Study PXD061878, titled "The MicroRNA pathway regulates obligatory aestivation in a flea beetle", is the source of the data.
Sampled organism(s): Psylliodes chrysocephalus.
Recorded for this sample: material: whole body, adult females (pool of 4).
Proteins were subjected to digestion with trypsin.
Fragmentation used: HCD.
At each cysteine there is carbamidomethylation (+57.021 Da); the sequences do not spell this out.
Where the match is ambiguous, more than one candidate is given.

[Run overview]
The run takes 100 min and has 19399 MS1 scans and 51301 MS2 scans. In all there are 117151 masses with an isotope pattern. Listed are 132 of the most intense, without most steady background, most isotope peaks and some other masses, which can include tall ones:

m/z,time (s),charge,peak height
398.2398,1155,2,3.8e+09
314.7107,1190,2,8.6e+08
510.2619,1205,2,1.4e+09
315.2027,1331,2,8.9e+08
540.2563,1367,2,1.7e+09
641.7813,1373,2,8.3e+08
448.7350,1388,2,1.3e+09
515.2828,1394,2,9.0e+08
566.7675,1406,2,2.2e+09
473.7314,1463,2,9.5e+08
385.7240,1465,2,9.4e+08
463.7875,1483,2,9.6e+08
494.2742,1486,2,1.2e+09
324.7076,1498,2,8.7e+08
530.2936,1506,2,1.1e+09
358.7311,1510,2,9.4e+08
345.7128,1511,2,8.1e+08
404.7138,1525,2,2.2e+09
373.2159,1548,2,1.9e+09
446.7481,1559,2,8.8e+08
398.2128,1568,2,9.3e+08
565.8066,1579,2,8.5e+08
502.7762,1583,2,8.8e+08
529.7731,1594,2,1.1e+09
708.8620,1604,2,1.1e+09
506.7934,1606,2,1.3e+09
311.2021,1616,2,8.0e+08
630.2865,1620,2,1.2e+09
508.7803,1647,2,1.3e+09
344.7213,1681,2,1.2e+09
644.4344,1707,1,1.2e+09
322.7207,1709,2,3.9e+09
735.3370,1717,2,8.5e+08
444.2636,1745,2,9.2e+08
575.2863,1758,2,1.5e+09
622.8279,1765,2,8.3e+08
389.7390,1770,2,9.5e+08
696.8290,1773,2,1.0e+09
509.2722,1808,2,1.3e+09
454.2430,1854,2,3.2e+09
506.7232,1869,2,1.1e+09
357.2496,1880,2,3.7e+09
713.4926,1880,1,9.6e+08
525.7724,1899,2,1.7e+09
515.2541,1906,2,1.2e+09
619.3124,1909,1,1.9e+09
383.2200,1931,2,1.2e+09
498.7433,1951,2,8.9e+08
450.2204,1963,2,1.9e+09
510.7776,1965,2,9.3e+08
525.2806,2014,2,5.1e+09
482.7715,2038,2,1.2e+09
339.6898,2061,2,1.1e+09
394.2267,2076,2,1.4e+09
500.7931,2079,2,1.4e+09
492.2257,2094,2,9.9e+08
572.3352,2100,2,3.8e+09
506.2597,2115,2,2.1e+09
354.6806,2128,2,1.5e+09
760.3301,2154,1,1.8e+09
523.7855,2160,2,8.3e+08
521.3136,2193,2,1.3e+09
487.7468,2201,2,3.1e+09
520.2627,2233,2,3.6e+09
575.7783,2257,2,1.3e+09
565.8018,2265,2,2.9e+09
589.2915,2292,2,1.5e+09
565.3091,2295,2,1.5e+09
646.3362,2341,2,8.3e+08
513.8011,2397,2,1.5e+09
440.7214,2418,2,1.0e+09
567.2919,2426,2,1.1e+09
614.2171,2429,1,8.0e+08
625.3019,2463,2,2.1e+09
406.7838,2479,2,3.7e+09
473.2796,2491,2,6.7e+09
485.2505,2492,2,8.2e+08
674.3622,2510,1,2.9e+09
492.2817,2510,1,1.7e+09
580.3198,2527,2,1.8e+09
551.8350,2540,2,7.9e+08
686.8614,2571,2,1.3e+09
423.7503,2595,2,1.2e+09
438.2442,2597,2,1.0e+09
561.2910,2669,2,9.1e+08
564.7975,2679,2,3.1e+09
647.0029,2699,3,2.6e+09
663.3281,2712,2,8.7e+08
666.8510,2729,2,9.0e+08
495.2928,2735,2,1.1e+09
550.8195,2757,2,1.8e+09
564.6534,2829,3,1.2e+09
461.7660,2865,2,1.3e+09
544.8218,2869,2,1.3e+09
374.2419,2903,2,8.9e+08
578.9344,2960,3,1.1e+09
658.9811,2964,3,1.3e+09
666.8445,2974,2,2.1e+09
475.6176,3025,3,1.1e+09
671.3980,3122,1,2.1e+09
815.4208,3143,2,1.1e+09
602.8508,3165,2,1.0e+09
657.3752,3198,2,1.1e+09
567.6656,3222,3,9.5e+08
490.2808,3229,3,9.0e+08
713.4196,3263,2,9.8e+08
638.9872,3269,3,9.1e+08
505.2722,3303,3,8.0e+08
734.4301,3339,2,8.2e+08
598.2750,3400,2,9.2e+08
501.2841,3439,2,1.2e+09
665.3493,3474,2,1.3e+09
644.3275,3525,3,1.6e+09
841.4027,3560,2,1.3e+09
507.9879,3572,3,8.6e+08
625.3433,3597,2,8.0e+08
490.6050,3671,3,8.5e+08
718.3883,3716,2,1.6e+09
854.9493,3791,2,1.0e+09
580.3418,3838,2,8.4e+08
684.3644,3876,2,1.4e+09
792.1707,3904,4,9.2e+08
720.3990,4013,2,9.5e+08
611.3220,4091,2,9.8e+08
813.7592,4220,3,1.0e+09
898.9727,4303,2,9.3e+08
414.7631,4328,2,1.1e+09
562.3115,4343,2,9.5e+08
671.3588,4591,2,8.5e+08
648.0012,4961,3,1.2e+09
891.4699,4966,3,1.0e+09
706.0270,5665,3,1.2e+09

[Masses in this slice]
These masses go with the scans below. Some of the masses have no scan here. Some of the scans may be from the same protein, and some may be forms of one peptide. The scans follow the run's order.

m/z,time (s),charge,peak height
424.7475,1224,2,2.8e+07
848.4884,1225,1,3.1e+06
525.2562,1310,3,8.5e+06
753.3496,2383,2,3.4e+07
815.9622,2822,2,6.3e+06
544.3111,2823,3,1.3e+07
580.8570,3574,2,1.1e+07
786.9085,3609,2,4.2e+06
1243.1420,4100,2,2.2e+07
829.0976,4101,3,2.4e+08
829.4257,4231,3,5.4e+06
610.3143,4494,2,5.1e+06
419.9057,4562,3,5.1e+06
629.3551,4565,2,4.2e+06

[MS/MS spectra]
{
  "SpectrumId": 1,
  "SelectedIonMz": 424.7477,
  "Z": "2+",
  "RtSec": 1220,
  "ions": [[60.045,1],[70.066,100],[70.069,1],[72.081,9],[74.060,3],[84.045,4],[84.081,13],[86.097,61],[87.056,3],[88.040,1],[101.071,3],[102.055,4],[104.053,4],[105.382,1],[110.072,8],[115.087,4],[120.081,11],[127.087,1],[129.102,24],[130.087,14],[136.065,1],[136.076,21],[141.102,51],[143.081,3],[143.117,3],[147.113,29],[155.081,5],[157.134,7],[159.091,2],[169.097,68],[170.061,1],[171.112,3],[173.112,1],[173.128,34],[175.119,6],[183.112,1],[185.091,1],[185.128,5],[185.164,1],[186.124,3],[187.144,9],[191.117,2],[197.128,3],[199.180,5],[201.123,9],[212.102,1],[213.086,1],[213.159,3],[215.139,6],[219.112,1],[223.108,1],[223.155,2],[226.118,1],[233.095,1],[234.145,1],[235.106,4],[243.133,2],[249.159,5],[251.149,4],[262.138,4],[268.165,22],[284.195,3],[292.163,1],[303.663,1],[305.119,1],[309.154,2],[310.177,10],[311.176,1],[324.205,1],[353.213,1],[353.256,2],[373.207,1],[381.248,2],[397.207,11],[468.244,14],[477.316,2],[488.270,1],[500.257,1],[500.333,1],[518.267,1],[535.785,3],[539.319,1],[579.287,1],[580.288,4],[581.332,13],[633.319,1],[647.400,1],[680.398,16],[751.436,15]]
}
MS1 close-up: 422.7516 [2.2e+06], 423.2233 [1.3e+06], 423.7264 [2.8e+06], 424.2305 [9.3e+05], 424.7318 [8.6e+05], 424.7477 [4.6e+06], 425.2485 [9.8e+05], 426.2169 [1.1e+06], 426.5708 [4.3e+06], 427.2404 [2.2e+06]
Peptide call: PAVIASYK
Posterior probability: 99%
Close rivals: -
Fragment assignments: 70.07: immonium P | 169.10: b2 | 86.10: immonium L/I | 141.10: a2 | 147.11: y1 | 129.10: y1-H2O | 268.17: b3 | 136.08: immonium Y | 680.40: y6 | 751.44: y7 | 468.24: y4 | 130.09: y1-NH3 | 84.08: immonium K-NH3 | 581.33: y5 | 397.21: y3 | 310.18: y2 | 72.08: immonium V | 157.13: int(IA-CO) | 185.13: int(IA) | 284.20: int(AVI) | 171.11: int(AV) | 143.12: int(AV-CO) | 213.16: int(VI) | 353.26: a4 | 381.25: b4 | 292.16: y2-H2O | 60.05: immonium S | 539.32: b6 | 185.16: int(VI-CO)

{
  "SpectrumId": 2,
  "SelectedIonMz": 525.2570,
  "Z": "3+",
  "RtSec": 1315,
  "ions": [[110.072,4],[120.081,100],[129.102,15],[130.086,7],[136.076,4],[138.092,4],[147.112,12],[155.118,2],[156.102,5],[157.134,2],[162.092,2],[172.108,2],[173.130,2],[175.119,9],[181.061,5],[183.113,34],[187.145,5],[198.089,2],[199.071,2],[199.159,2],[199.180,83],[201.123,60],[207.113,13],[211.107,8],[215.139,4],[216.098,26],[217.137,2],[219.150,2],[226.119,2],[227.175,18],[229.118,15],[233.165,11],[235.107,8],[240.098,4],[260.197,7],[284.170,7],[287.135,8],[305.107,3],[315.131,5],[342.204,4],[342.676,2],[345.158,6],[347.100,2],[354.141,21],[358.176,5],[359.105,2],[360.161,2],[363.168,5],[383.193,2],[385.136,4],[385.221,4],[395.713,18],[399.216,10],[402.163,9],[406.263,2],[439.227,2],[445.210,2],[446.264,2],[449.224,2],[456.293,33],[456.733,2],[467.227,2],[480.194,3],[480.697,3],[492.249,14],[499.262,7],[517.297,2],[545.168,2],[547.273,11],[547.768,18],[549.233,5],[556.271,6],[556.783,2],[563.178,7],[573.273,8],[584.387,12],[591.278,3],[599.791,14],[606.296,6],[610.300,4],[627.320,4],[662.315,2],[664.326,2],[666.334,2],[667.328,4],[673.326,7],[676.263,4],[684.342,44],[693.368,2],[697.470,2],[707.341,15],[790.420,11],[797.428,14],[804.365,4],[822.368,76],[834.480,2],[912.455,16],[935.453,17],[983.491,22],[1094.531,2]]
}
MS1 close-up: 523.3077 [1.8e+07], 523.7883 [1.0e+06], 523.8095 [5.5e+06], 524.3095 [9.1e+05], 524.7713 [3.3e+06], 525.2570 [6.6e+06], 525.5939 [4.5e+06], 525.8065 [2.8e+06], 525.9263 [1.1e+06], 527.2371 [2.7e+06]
Peptide call: unknown

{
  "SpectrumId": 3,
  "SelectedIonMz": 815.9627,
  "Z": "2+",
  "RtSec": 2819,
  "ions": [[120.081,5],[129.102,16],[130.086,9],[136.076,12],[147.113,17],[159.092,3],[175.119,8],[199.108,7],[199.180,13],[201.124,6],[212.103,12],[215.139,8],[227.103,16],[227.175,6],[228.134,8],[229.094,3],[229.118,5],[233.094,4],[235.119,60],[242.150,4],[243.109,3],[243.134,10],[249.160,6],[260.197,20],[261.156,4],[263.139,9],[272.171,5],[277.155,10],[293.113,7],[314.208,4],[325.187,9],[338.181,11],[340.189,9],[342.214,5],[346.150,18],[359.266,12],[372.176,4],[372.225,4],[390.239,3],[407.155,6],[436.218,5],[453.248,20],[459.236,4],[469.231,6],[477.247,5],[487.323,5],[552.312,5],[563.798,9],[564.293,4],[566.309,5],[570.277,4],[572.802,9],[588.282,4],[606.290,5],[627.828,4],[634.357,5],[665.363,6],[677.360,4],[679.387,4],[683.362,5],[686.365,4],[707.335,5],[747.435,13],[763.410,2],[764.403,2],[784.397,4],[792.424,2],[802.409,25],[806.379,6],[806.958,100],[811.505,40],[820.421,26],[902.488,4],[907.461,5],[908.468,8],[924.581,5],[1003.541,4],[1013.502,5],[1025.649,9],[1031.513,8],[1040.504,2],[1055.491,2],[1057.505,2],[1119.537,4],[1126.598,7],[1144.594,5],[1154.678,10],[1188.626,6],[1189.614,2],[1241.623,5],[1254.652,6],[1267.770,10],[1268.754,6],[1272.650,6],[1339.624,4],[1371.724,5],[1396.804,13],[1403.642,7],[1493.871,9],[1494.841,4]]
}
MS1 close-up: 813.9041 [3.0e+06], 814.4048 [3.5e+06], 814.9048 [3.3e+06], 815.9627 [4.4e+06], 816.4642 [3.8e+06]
Peptide call: HPELETIPNLQVIK
Posterior probability: 99%
Close rivals: -
Fragment assignments: 806.96: prec-H2O++ | 235.12: b2 | 811.51: y7 | 820.42: b7 | 802.41: b7-H2O | 453.25: int(PNLQ) | 260.20: y2 | 346.15: b3-H2O | 147.11: y1 | 129.10: y1-H2O | 227.10: int(PE) | 1396.80: y12 | 747.44: y13++ | 212.10: int(PN) | 359.27: y3 | 243.13: int(EL) | 1267.77: y11 | 1154.68: y10 | 572.80: b10++ | 563.80: b10-H2O++ | 1493.87: y13 | 130.09: y1-NH3 | 340.19: int(PEL) | 325.19: int(IPN) | 1025.65: y9 | 215.14: int(TI) | 228.13: int(NL) | 1031.51: b9 | 199.11: int(PE-CO) | 1126.60: b10-H2O | 1272.65: b11 | 1254.65: b11-H2O | 469.23: int(PELE) | 552.31: int(PNLQV) | 477.25: b4 | 606.29: b5 | 1371.72: b12 | 924.58: y8 | 487.32: y4 | 1144.59: b10 | 1013.50: b9-H2O | 707.34: b6 | 683.36: int(PELETI) | 372.18: int(ELE) | 570.28: int(PELET) | 686.37: b12++ | 588.28: b5-H2O | 242.15: int(LQ) | 564.29: b10-NH3++ | 627.83: b11-H2O++ | 459.24: b8++ | 677.36: b12-H2O++ | 792.42: a7

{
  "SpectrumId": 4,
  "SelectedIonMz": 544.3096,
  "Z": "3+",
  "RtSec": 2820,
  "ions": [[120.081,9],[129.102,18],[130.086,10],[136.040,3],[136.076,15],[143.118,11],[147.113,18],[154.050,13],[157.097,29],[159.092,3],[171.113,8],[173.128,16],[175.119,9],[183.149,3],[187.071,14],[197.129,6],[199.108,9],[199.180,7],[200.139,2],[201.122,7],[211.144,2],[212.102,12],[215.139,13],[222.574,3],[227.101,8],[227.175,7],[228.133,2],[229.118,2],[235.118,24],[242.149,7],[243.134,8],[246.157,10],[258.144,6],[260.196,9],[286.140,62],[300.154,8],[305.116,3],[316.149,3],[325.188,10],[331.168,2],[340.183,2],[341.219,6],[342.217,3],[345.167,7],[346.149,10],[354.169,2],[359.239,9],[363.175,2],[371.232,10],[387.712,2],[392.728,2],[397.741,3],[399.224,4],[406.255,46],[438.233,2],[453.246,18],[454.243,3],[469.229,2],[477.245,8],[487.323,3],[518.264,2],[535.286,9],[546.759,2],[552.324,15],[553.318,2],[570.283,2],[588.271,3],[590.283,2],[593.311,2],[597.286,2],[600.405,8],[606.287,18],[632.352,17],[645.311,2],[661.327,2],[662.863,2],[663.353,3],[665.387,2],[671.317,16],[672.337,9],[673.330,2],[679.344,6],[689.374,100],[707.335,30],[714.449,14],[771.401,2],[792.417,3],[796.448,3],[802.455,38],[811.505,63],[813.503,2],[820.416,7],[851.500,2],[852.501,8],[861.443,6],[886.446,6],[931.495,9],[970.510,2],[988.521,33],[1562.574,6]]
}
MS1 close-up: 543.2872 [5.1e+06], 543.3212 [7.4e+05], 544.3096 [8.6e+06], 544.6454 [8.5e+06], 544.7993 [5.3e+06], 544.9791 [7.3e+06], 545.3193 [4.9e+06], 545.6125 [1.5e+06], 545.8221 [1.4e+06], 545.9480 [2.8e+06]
The same neutral mass as scan 3, in a different charge state and at about the same time. Shared peaks include that scan's b4, b5, b6, b7, y1, y2, y4 and y7.
Peptide call: HPELETIPNLQVIK
Posterior probability: 99%
Close rivals: -
Fragment assignments: 811.51: y7 | 406.26: y7++ | 707.34: b6 | 235.12: b2 | 453.25: int(PNLQ) | 129.10: y1-H2O | 606.29: b5 | 147.11: y1 | 714.45: y6 | 346.15: b3-H2O | 325.19: int(IPN) | 130.09: y1-NH3 | 260.20: y2 | 477.25: b4 | 600.41: y5 | 820.42: b7 | 345.17: b6-H2O++ | 341.22: int(LQV) | 679.34: a6 | 487.32: y4 | 588.27: b5-H2O | 397.74: y7-NH3++ | 469.23: int(PELE) | 340.18: int(PEL) | 354.17: b6++
Apparently also in the isolation window: VGEIGSWLAR, 2+, precursor 544.30. Ions: 157.10: b2 | 175.12: y1 | 246.16: y2 | 286.14: b3 | 359.24: y3 | 399.22: b4 | 632.35: y5 | 689.37: y6 | 802.46: y7 | 931.50: y8 | 988.52: y9

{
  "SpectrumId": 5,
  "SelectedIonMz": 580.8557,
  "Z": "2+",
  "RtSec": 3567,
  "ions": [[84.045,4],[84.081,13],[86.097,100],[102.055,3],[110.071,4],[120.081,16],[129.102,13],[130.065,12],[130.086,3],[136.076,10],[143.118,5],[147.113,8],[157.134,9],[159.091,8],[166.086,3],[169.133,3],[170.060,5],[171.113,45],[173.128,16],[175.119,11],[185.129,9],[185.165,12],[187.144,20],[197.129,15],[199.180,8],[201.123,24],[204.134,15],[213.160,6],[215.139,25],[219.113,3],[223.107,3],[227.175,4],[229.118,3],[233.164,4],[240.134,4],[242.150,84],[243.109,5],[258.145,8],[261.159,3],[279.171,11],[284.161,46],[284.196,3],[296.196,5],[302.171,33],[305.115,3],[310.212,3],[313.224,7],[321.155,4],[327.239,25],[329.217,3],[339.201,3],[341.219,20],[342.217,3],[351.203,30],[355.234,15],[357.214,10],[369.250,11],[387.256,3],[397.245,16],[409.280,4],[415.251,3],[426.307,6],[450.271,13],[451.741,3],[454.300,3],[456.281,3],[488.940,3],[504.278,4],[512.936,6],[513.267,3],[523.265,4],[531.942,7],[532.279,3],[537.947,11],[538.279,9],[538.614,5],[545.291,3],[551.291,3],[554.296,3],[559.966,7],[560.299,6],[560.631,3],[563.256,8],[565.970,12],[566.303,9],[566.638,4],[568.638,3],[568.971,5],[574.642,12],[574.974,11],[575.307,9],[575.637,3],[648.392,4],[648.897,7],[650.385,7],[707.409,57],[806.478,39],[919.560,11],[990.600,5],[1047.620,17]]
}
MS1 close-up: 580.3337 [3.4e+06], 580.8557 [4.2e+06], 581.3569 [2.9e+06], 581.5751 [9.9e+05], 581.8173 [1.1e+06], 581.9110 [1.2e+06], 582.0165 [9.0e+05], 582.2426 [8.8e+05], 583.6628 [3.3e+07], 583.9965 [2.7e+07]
Peptide call: IGALVGSIVFGK
Posterior probability: 99%
Close rivals: -
Fragment assignments: 86.10: immonium L/I | 242.15: b3 | 707.41: y7 | 171.11: b2 | 806.48: y8 | 351.20: y3 | 327.24: a4 | 201.12: int(SI) | 341.22: int(GALV) | 1047.62: y11 | 120.08: immonium F | 173.13: int(SI-CO) | 355.23: b4 | 204.13: y2 | 450.27: y4 | 84.08: immonium K-NH3 | 129.10: y1-H2O | 185.17: int(LV-CO) | 919.56: y9 | 357.21: int(LVGS) | 185.13: int(AL) | 157.13: int(AL-CO) | 147.11: y1 | 258.15: int(GSI) | 650.39: y6 | 213.16: int(LV) | 426.31: a5 | 143.12: a2 | 990.60: y10 | 240.13: int(GSI-H2O) | 130.09: y1-NH3 | 284.20: int(ALV) | 454.30: b5

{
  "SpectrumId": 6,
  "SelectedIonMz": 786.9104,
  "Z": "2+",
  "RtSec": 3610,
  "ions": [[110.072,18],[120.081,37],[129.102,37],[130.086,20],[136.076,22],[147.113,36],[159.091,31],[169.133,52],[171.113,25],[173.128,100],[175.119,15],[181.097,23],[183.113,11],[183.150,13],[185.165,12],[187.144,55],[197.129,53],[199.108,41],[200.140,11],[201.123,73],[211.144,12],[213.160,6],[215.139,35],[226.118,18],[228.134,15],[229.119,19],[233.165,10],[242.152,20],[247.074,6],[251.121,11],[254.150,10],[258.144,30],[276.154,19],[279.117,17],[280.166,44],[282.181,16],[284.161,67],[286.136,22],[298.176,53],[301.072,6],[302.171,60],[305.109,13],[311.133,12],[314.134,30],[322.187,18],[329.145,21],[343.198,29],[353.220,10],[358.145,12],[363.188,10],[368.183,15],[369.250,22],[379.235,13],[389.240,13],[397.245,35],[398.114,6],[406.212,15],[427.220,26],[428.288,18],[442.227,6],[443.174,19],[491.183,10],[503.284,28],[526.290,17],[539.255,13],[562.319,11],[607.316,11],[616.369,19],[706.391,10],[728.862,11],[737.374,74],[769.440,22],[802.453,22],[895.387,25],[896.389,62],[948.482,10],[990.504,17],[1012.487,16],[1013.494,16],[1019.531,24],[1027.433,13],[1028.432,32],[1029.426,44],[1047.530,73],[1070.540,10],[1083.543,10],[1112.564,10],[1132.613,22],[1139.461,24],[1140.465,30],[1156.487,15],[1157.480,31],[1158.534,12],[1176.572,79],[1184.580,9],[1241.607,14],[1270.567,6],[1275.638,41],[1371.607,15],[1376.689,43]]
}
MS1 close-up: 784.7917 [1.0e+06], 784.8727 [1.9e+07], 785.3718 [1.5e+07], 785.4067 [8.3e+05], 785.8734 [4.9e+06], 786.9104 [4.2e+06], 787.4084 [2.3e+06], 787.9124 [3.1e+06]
Peptide call: VPTVEGGMWLNLEK
Posterior probability: 99%
Close rivals: -
Fragment assignments: 1176.57: y10 | 737.37: y13++ | 1047.53: y9 | 298.18: b3 | 197.13: b2 | 169.13: a2 | 280.17: b3-H2O | 1376.69: y12 | 1275.64: y11 | 129.10: y1-H2O | 147.11: y1 | 397.25: b4 | 159.09: immonium W | 258.14: y2-H2O | 503.28: y4 | 427.22: int(PTVE) | 802.45: y6 | 369.25: a4 | 130.09: y1-NH3 | 616.37: y5 | 276.15: y2 | 526.29: b5 | 990.50: y8 | 389.24: y3 | 379.24: b4-H2O | 728.86: y13-NH3++ | 1070.54: b10 | 1184.58: b11

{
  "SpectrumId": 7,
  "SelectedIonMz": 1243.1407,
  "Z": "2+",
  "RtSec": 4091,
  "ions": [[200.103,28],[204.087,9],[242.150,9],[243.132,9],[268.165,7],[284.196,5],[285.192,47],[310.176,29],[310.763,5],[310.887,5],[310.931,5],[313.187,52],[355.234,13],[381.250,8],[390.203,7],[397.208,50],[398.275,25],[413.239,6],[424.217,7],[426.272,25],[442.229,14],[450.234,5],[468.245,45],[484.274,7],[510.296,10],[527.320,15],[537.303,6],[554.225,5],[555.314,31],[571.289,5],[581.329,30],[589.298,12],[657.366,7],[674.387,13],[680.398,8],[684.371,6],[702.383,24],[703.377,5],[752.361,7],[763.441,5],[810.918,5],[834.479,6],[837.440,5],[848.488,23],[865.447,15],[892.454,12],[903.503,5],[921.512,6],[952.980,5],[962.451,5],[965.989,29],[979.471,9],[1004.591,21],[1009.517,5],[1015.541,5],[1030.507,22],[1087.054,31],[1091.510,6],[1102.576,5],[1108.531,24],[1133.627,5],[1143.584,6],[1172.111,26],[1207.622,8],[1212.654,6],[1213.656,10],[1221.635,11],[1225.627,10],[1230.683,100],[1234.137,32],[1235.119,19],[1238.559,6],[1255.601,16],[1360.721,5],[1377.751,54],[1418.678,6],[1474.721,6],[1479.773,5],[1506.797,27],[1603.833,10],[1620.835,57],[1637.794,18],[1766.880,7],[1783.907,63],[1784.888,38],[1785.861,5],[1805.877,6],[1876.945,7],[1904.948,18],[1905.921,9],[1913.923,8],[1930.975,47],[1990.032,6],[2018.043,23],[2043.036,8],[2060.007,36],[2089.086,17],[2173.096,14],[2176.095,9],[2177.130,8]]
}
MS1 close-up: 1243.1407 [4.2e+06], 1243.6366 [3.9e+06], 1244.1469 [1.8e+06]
Against scan 1, the neutral mass is about 1636.79 Da heavier. The peaks in common include scan 1's y2, y3, y4, y5 and y6. Shifted by that mass: scan 1's b2 to 1805.88 (b16 here), b3 to 1904.95 (b17 here), b4 to 2018.04 (b18 here), b6 to 2176.10 (b20 here), y1 to 1783.91 (y15 here).
Peptide call: AAGLLEFYNEFPERPAVIASYK
Posterior probability: 99%
Close rivals: -
Fragment assignments: 1230.68: y11 | 1783.91: y15 | 1620.84: y14 | 1377.75: y12 | 313.19: b4 | 397.21: y3 | 1930.98: y16 | 285.19: a4 | 468.25: y4 | 2060.01: y17 | 1234.14: prec-H2O++ | 555.31: b6 | 1087.05: y18++ | 581.33: y5 | 310.18: y2 | 965.99: y16++ | 200.10: b3 | 1506.80: y13 | 1172.11: y20++ | 398.28: a5 | 426.27: b5 | 702.38: b7 | 1108.53: b10 | 848.49: y8 | 2018.04: b18 | 1030.51: y17++ | 1004.59: y9 | 1637.79: b14 | 1904.95: b17 | 2089.09: b19 | 1255.60: b11 | 527.32: a6 | 865.45: b8 | 2173.10: y18 | 355.23: int(AGLL) | 674.39: a7 | 892.45: y15++ | 1213.66: y11-NH3 | 2176.10: b20 | 242.15: int(AGL) | 243.13: int(LE) | 381.25: int(PAVI) | 680.40: y6 | 1207.62: y21++ | 268.17: int(PAV) | 1766.88: y15-NH3 | 390.20: int(LEF) | 684.37: b7-H2O | 537.30: b6-H2O | 1805.88: b16 | 413.24: int(GLLE) | 1143.58: y19++ | 1091.51: b10-NH3 | 1990.03: a18 | 284.20: int(GLL) | 1009.52: b18++ | 810.92: y14++ | 1360.72: y12-NH3 | 450.23: y4-H2O | 952.98: b17++ | 554.23: int(EFYN) | 1133.63: y10

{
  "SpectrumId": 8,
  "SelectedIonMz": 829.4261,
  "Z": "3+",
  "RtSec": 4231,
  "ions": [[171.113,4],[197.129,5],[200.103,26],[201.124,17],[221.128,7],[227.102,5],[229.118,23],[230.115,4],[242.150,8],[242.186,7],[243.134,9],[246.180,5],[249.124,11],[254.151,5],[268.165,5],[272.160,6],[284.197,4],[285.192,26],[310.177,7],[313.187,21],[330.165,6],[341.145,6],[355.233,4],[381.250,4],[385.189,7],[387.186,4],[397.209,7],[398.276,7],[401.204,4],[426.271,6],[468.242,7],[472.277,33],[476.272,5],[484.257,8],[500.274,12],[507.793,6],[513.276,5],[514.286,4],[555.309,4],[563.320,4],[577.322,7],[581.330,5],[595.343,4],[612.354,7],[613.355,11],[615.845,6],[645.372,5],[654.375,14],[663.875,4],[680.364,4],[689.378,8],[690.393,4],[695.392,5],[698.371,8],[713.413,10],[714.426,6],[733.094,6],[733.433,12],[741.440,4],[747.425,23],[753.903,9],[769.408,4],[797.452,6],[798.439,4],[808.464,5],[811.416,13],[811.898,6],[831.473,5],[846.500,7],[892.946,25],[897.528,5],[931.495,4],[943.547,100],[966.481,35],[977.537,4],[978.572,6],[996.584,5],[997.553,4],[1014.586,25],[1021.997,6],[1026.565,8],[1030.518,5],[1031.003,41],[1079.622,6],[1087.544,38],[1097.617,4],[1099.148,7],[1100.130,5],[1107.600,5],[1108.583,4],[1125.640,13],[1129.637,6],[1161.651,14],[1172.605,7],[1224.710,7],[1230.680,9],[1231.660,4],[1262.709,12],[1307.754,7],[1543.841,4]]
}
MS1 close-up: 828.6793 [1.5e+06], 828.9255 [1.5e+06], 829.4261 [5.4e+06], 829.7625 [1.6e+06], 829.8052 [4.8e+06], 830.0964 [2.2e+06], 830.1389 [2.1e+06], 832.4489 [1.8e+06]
Relative to scan 7, the neutral mass is about 0.99 Da heavier. Recurring here: that scan's b4, b5, b6, y2, y3, y4, y5 and y11. Shifted by that mass, divided by the ion's charge: scan 7's y14++ to 811.42, y15++ to 892.95, y16++ to 966.48, y17++ to 1031.00, y18++ to 1087.54.
Peptide call: AAGLLEFYN(+0.98)EFPERPAVIASYK
Posterior probability: 98%
Close rivals: -
Fragment assignments: 1031.00: y17++ | 1087.54: y18++ | 966.48: y16++ | 200.10: b3 | 285.19: a4 | 892.95: y15++ | 313.19: b4 | 811.42: y14++ | 753.90: y13++ | 1230.68: y11 | 242.15: int(AGL) | 689.38: y12++ | 397.21: y3 | 310.18: y2 | 398.28: a5 | 1172.61: y20++ | 468.24: y4 | 1022.00: y17-H2O++ | 615.85: y11++ | 272.16: int(IAS) | 426.27: b5 | 581.33: y5 | 268.17: int(PAV) | 254.15: int(IAS-H2O) | 355.23: int(AGLL) | 284.20: int(GLL) | 563.32: y5-H2O | 381.25: int(PAVI) | 555.31: b6

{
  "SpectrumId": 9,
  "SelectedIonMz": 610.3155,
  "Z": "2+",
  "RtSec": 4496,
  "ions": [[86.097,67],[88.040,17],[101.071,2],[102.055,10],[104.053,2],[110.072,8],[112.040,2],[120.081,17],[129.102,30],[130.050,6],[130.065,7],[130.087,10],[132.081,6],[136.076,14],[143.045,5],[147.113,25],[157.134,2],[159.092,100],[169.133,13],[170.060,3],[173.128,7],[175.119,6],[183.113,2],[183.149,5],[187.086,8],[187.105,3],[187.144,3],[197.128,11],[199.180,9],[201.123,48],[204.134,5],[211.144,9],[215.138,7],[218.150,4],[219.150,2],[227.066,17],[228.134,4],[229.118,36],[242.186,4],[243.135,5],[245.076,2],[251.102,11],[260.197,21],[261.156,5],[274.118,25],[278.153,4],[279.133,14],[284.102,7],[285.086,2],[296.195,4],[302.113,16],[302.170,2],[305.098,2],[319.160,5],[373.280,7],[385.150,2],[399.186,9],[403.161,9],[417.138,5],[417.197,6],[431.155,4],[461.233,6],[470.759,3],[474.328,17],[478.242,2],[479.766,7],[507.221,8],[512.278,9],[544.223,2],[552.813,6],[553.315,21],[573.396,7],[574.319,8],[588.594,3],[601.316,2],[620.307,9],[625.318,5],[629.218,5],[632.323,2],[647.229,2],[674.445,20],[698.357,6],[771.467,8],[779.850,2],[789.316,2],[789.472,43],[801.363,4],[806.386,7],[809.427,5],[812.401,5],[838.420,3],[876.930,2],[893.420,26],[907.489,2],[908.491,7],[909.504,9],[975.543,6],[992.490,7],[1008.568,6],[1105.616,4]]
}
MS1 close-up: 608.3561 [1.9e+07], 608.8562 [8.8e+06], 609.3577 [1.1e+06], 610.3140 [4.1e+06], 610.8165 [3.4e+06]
Peptide call: (+42.01)-SDWDTVTILK
Posterior probability: 99%
Close rivals: -
Fragment assignments: 159.09: immonium W | 86.10: immonium L/I | 789.47: y7 | 129.10: y1-H2O | 147.11: y1 | 260.20: y2 | 674.45: y6 | 474.33: y4 | 88.04: immonium D | 227.07: b2-H2O | 130.09: y1-NH3 | 102.06: a1 | 403.16: a3 | 771.47: y7-H2O | 573.40: y5 | 373.28: y3 | 479.77: y8-NH3++ | 130.05: b1 | 417.20: int(DTVT) | 975.54: y8 | 417.14: int(DWD) | 629.22: b5-H2O | 431.16: b3 | 242.19: y2-H2O | 245.08: b2 | 302.17: int(TVT) | 647.23: b5
Apparently also in the isolation window: DLVSWINDMK, 2+, precursor 610.80. Ions: 229.12: b2 | 278.15: y2 | 507.22: y4 | 620.31: y5 | 806.39: y6 | 893.42: y7 | 992.49: y8

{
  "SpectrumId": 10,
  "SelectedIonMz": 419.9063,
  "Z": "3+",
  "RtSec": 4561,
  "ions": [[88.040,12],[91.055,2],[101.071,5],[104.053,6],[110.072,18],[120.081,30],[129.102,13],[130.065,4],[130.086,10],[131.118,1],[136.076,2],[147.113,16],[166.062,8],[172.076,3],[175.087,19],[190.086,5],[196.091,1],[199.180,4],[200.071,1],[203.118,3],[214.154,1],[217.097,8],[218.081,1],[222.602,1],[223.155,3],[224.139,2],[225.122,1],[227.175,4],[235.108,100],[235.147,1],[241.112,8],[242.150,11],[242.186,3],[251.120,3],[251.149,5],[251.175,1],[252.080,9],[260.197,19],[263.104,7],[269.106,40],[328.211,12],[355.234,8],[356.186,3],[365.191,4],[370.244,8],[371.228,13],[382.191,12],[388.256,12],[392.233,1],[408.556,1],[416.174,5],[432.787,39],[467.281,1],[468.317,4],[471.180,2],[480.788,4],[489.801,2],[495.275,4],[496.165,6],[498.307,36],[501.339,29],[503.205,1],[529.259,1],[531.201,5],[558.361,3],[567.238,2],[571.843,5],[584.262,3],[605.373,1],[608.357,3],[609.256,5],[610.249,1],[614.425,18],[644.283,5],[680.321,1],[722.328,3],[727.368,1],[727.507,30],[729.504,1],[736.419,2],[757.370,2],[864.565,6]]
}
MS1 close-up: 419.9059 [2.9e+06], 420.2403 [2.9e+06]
Peptide call: DFMHLLLQLK
Posterior probability: 75%
Close rivals: DFMHLLIQIK - 20%
These differ only by I and L, which have the same mass.
Fragment assignments for the leading candidate: 235.11: a2 | 269.11: int(MH) | 432.79: y7++ | 498.31: y8++ | 120.08: immonium F | 727.51: y6 | 501.34: y4 | 260.20: y2 | 614.43: y5 | 110.07: immonium H | 147.11: y1 | 371.23: y3-NH3 | 129.10: y1-H2O | 382.19: int(MHL) | 88.04: a1 | 388.26: y3 | 242.15: int(LQ) | 130.09: y1-NH3 | 370.24: y3-H2O | 241.11: int(MH-CO) | 355.23: int(LLQ) | 263.10: b2 | 864.57: y7 | 104.05: immonium M | 571.84: y9++ | 644.28: b5 | 416.17: int(FMH) | 101.07: immonium Q | 531.20: b4 | 251.15: int(HL) | 227.18: int(LL) | 468.32: int(LLLQ) | 495.28: int(MHLL) | 199.18: int(LL-CO) | 242.19: y2-H2O | 223.16: int(HL-CO) | 757.37: b6 | 214.15: int(LQ-CO) | 529.26: int(FMHL) | 251.18: y4++ | 503.21: a4

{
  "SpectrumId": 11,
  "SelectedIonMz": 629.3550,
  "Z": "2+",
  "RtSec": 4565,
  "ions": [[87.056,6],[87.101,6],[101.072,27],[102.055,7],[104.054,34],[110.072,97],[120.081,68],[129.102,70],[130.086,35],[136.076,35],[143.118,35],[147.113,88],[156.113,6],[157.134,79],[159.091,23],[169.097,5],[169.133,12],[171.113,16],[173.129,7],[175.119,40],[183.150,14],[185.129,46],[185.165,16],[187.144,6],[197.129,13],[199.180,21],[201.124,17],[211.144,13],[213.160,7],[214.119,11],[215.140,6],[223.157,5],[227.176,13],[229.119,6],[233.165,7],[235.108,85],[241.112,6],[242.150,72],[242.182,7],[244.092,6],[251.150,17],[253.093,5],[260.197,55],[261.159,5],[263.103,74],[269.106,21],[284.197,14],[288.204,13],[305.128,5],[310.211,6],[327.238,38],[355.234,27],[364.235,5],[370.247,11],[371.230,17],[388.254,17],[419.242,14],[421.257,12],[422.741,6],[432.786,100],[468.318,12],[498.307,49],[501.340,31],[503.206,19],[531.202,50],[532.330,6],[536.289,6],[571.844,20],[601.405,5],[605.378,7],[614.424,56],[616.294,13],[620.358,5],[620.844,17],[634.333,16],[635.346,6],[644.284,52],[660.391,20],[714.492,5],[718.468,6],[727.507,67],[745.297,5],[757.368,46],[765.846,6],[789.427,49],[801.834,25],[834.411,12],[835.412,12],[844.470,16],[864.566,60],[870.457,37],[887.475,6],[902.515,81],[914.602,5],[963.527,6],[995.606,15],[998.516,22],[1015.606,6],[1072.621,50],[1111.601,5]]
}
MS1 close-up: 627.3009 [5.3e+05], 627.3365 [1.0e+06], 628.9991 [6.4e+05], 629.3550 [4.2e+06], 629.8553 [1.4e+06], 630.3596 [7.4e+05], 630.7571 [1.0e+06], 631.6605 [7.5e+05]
Peptide call: DFMHLLLQLK
Posterior probability: 75%
Close rivals: DFMHLLIQIK - 20%
These differ only by I and L, which have the same mass.
Fragment assignments for the leading candidate: 432.79: y7++ | 110.07: immonium H | 147.11: y1 | 235.11: a2 | 263.10: b2 | 242.15: int(LQ) | 129.10: y1-H2O | 120.08: immonium F | 727.51: y6 | 864.57: y7 | 614.42: y5 | 260.20: y2 | 644.28: b5 | 531.20: b4 | 498.31: y8++ | 757.37: b6 | 870.46: b7 | 130.09: y1-NH3 | 104.05: immonium M | 501.34: y4 | 355.23: int(LLQ) | 101.07: immonium Q | 998.52: b8 | 269.11: int(MH) | 199.18: int(LL-CO) | 571.84: y9++ | 503.21: a4 | 251.15: int(HL) | 371.23: y3-NH3 | 620.84: prec-NH3++ | 388.25: y3 | 995.61: y8 | 616.29: a5 | 227.18: int(LL) | 468.32: int(LLLQ) | 370.25: y3-H2O | 241.11: int(MH-CO) | 1111.60: b9 | 364.24: int(HLL) | 223.16: int(HL-CO)

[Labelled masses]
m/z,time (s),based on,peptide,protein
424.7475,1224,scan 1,PAVIASYK,Deltamethrin resistance protein prag01 domain-containing protein (A0A9P0CMH2)
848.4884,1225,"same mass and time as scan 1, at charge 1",PAVIASYK,Deltamethrin resistance protein prag01 domain-containing protein (A0A9P0CMH2)
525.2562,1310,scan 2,unlabelled,-
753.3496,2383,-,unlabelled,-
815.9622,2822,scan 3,HPELETIPNLQVIK,Plectin/eS10 N-terminal domain-containing protein (A0A9P0GLL9)
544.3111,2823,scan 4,HPELETIPNLQVIK,Plectin/eS10 N-terminal domain-containing protein (A0A9P0GLL9)
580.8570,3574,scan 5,IGALVGSIVFGK,Deltamethrin resistance protein prag01 domain-containing protein (A0A9P0CMH2)
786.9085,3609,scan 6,VPTVEGGMWLNLEK,Cytochrome P450 (A0A9P0GGL9)
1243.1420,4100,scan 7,AAGLLEFYNEFPERPAVIASYK,Deltamethrin resistance protein prag01 domain-containing protein (A0A9P0CMH2)
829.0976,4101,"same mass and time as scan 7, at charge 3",AAGLLEFYNEFPERPAVIASYK,Deltamethrin resistance protein prag01 domain-containing protein (A0A9P0CMH2)
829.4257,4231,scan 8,AAGLLEFYN(+0.98)EFPERPAVIASYK,Deltamethrin resistance protein prag01 domain-containing protein (A0A9P0CMH2)
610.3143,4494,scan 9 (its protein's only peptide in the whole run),(+42.01)-SDWDTVTILK,HTH cro/C1-type domain-containing protein (A0A9P0CUF9) (rests on one peptide)
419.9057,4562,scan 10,DFMHLLLQLK (I or L uncertain),Cytochrome P450 (A0A9P0GGL9)
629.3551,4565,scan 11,DFMHLLLQLK (I or L uncertain),Cytochrome P450 (A0A9P0GGL9)

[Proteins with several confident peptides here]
- Scans 1, 5, 7 and 8: 3 peptides of Deltamethrin resistance protein prag01 domain-containing protein (PSYICH_LOCUS4115, A0A9P0CMH2). These scans cover residues 63-96 of its 96 residues.
- Scans 6, 10 and 11: 2 peptides of Cytochrome P450 (PSYICH_LOCUS13138, A0A9P0GGL9). These scans cover residues 271-280 and 495-508 of its 511 residues.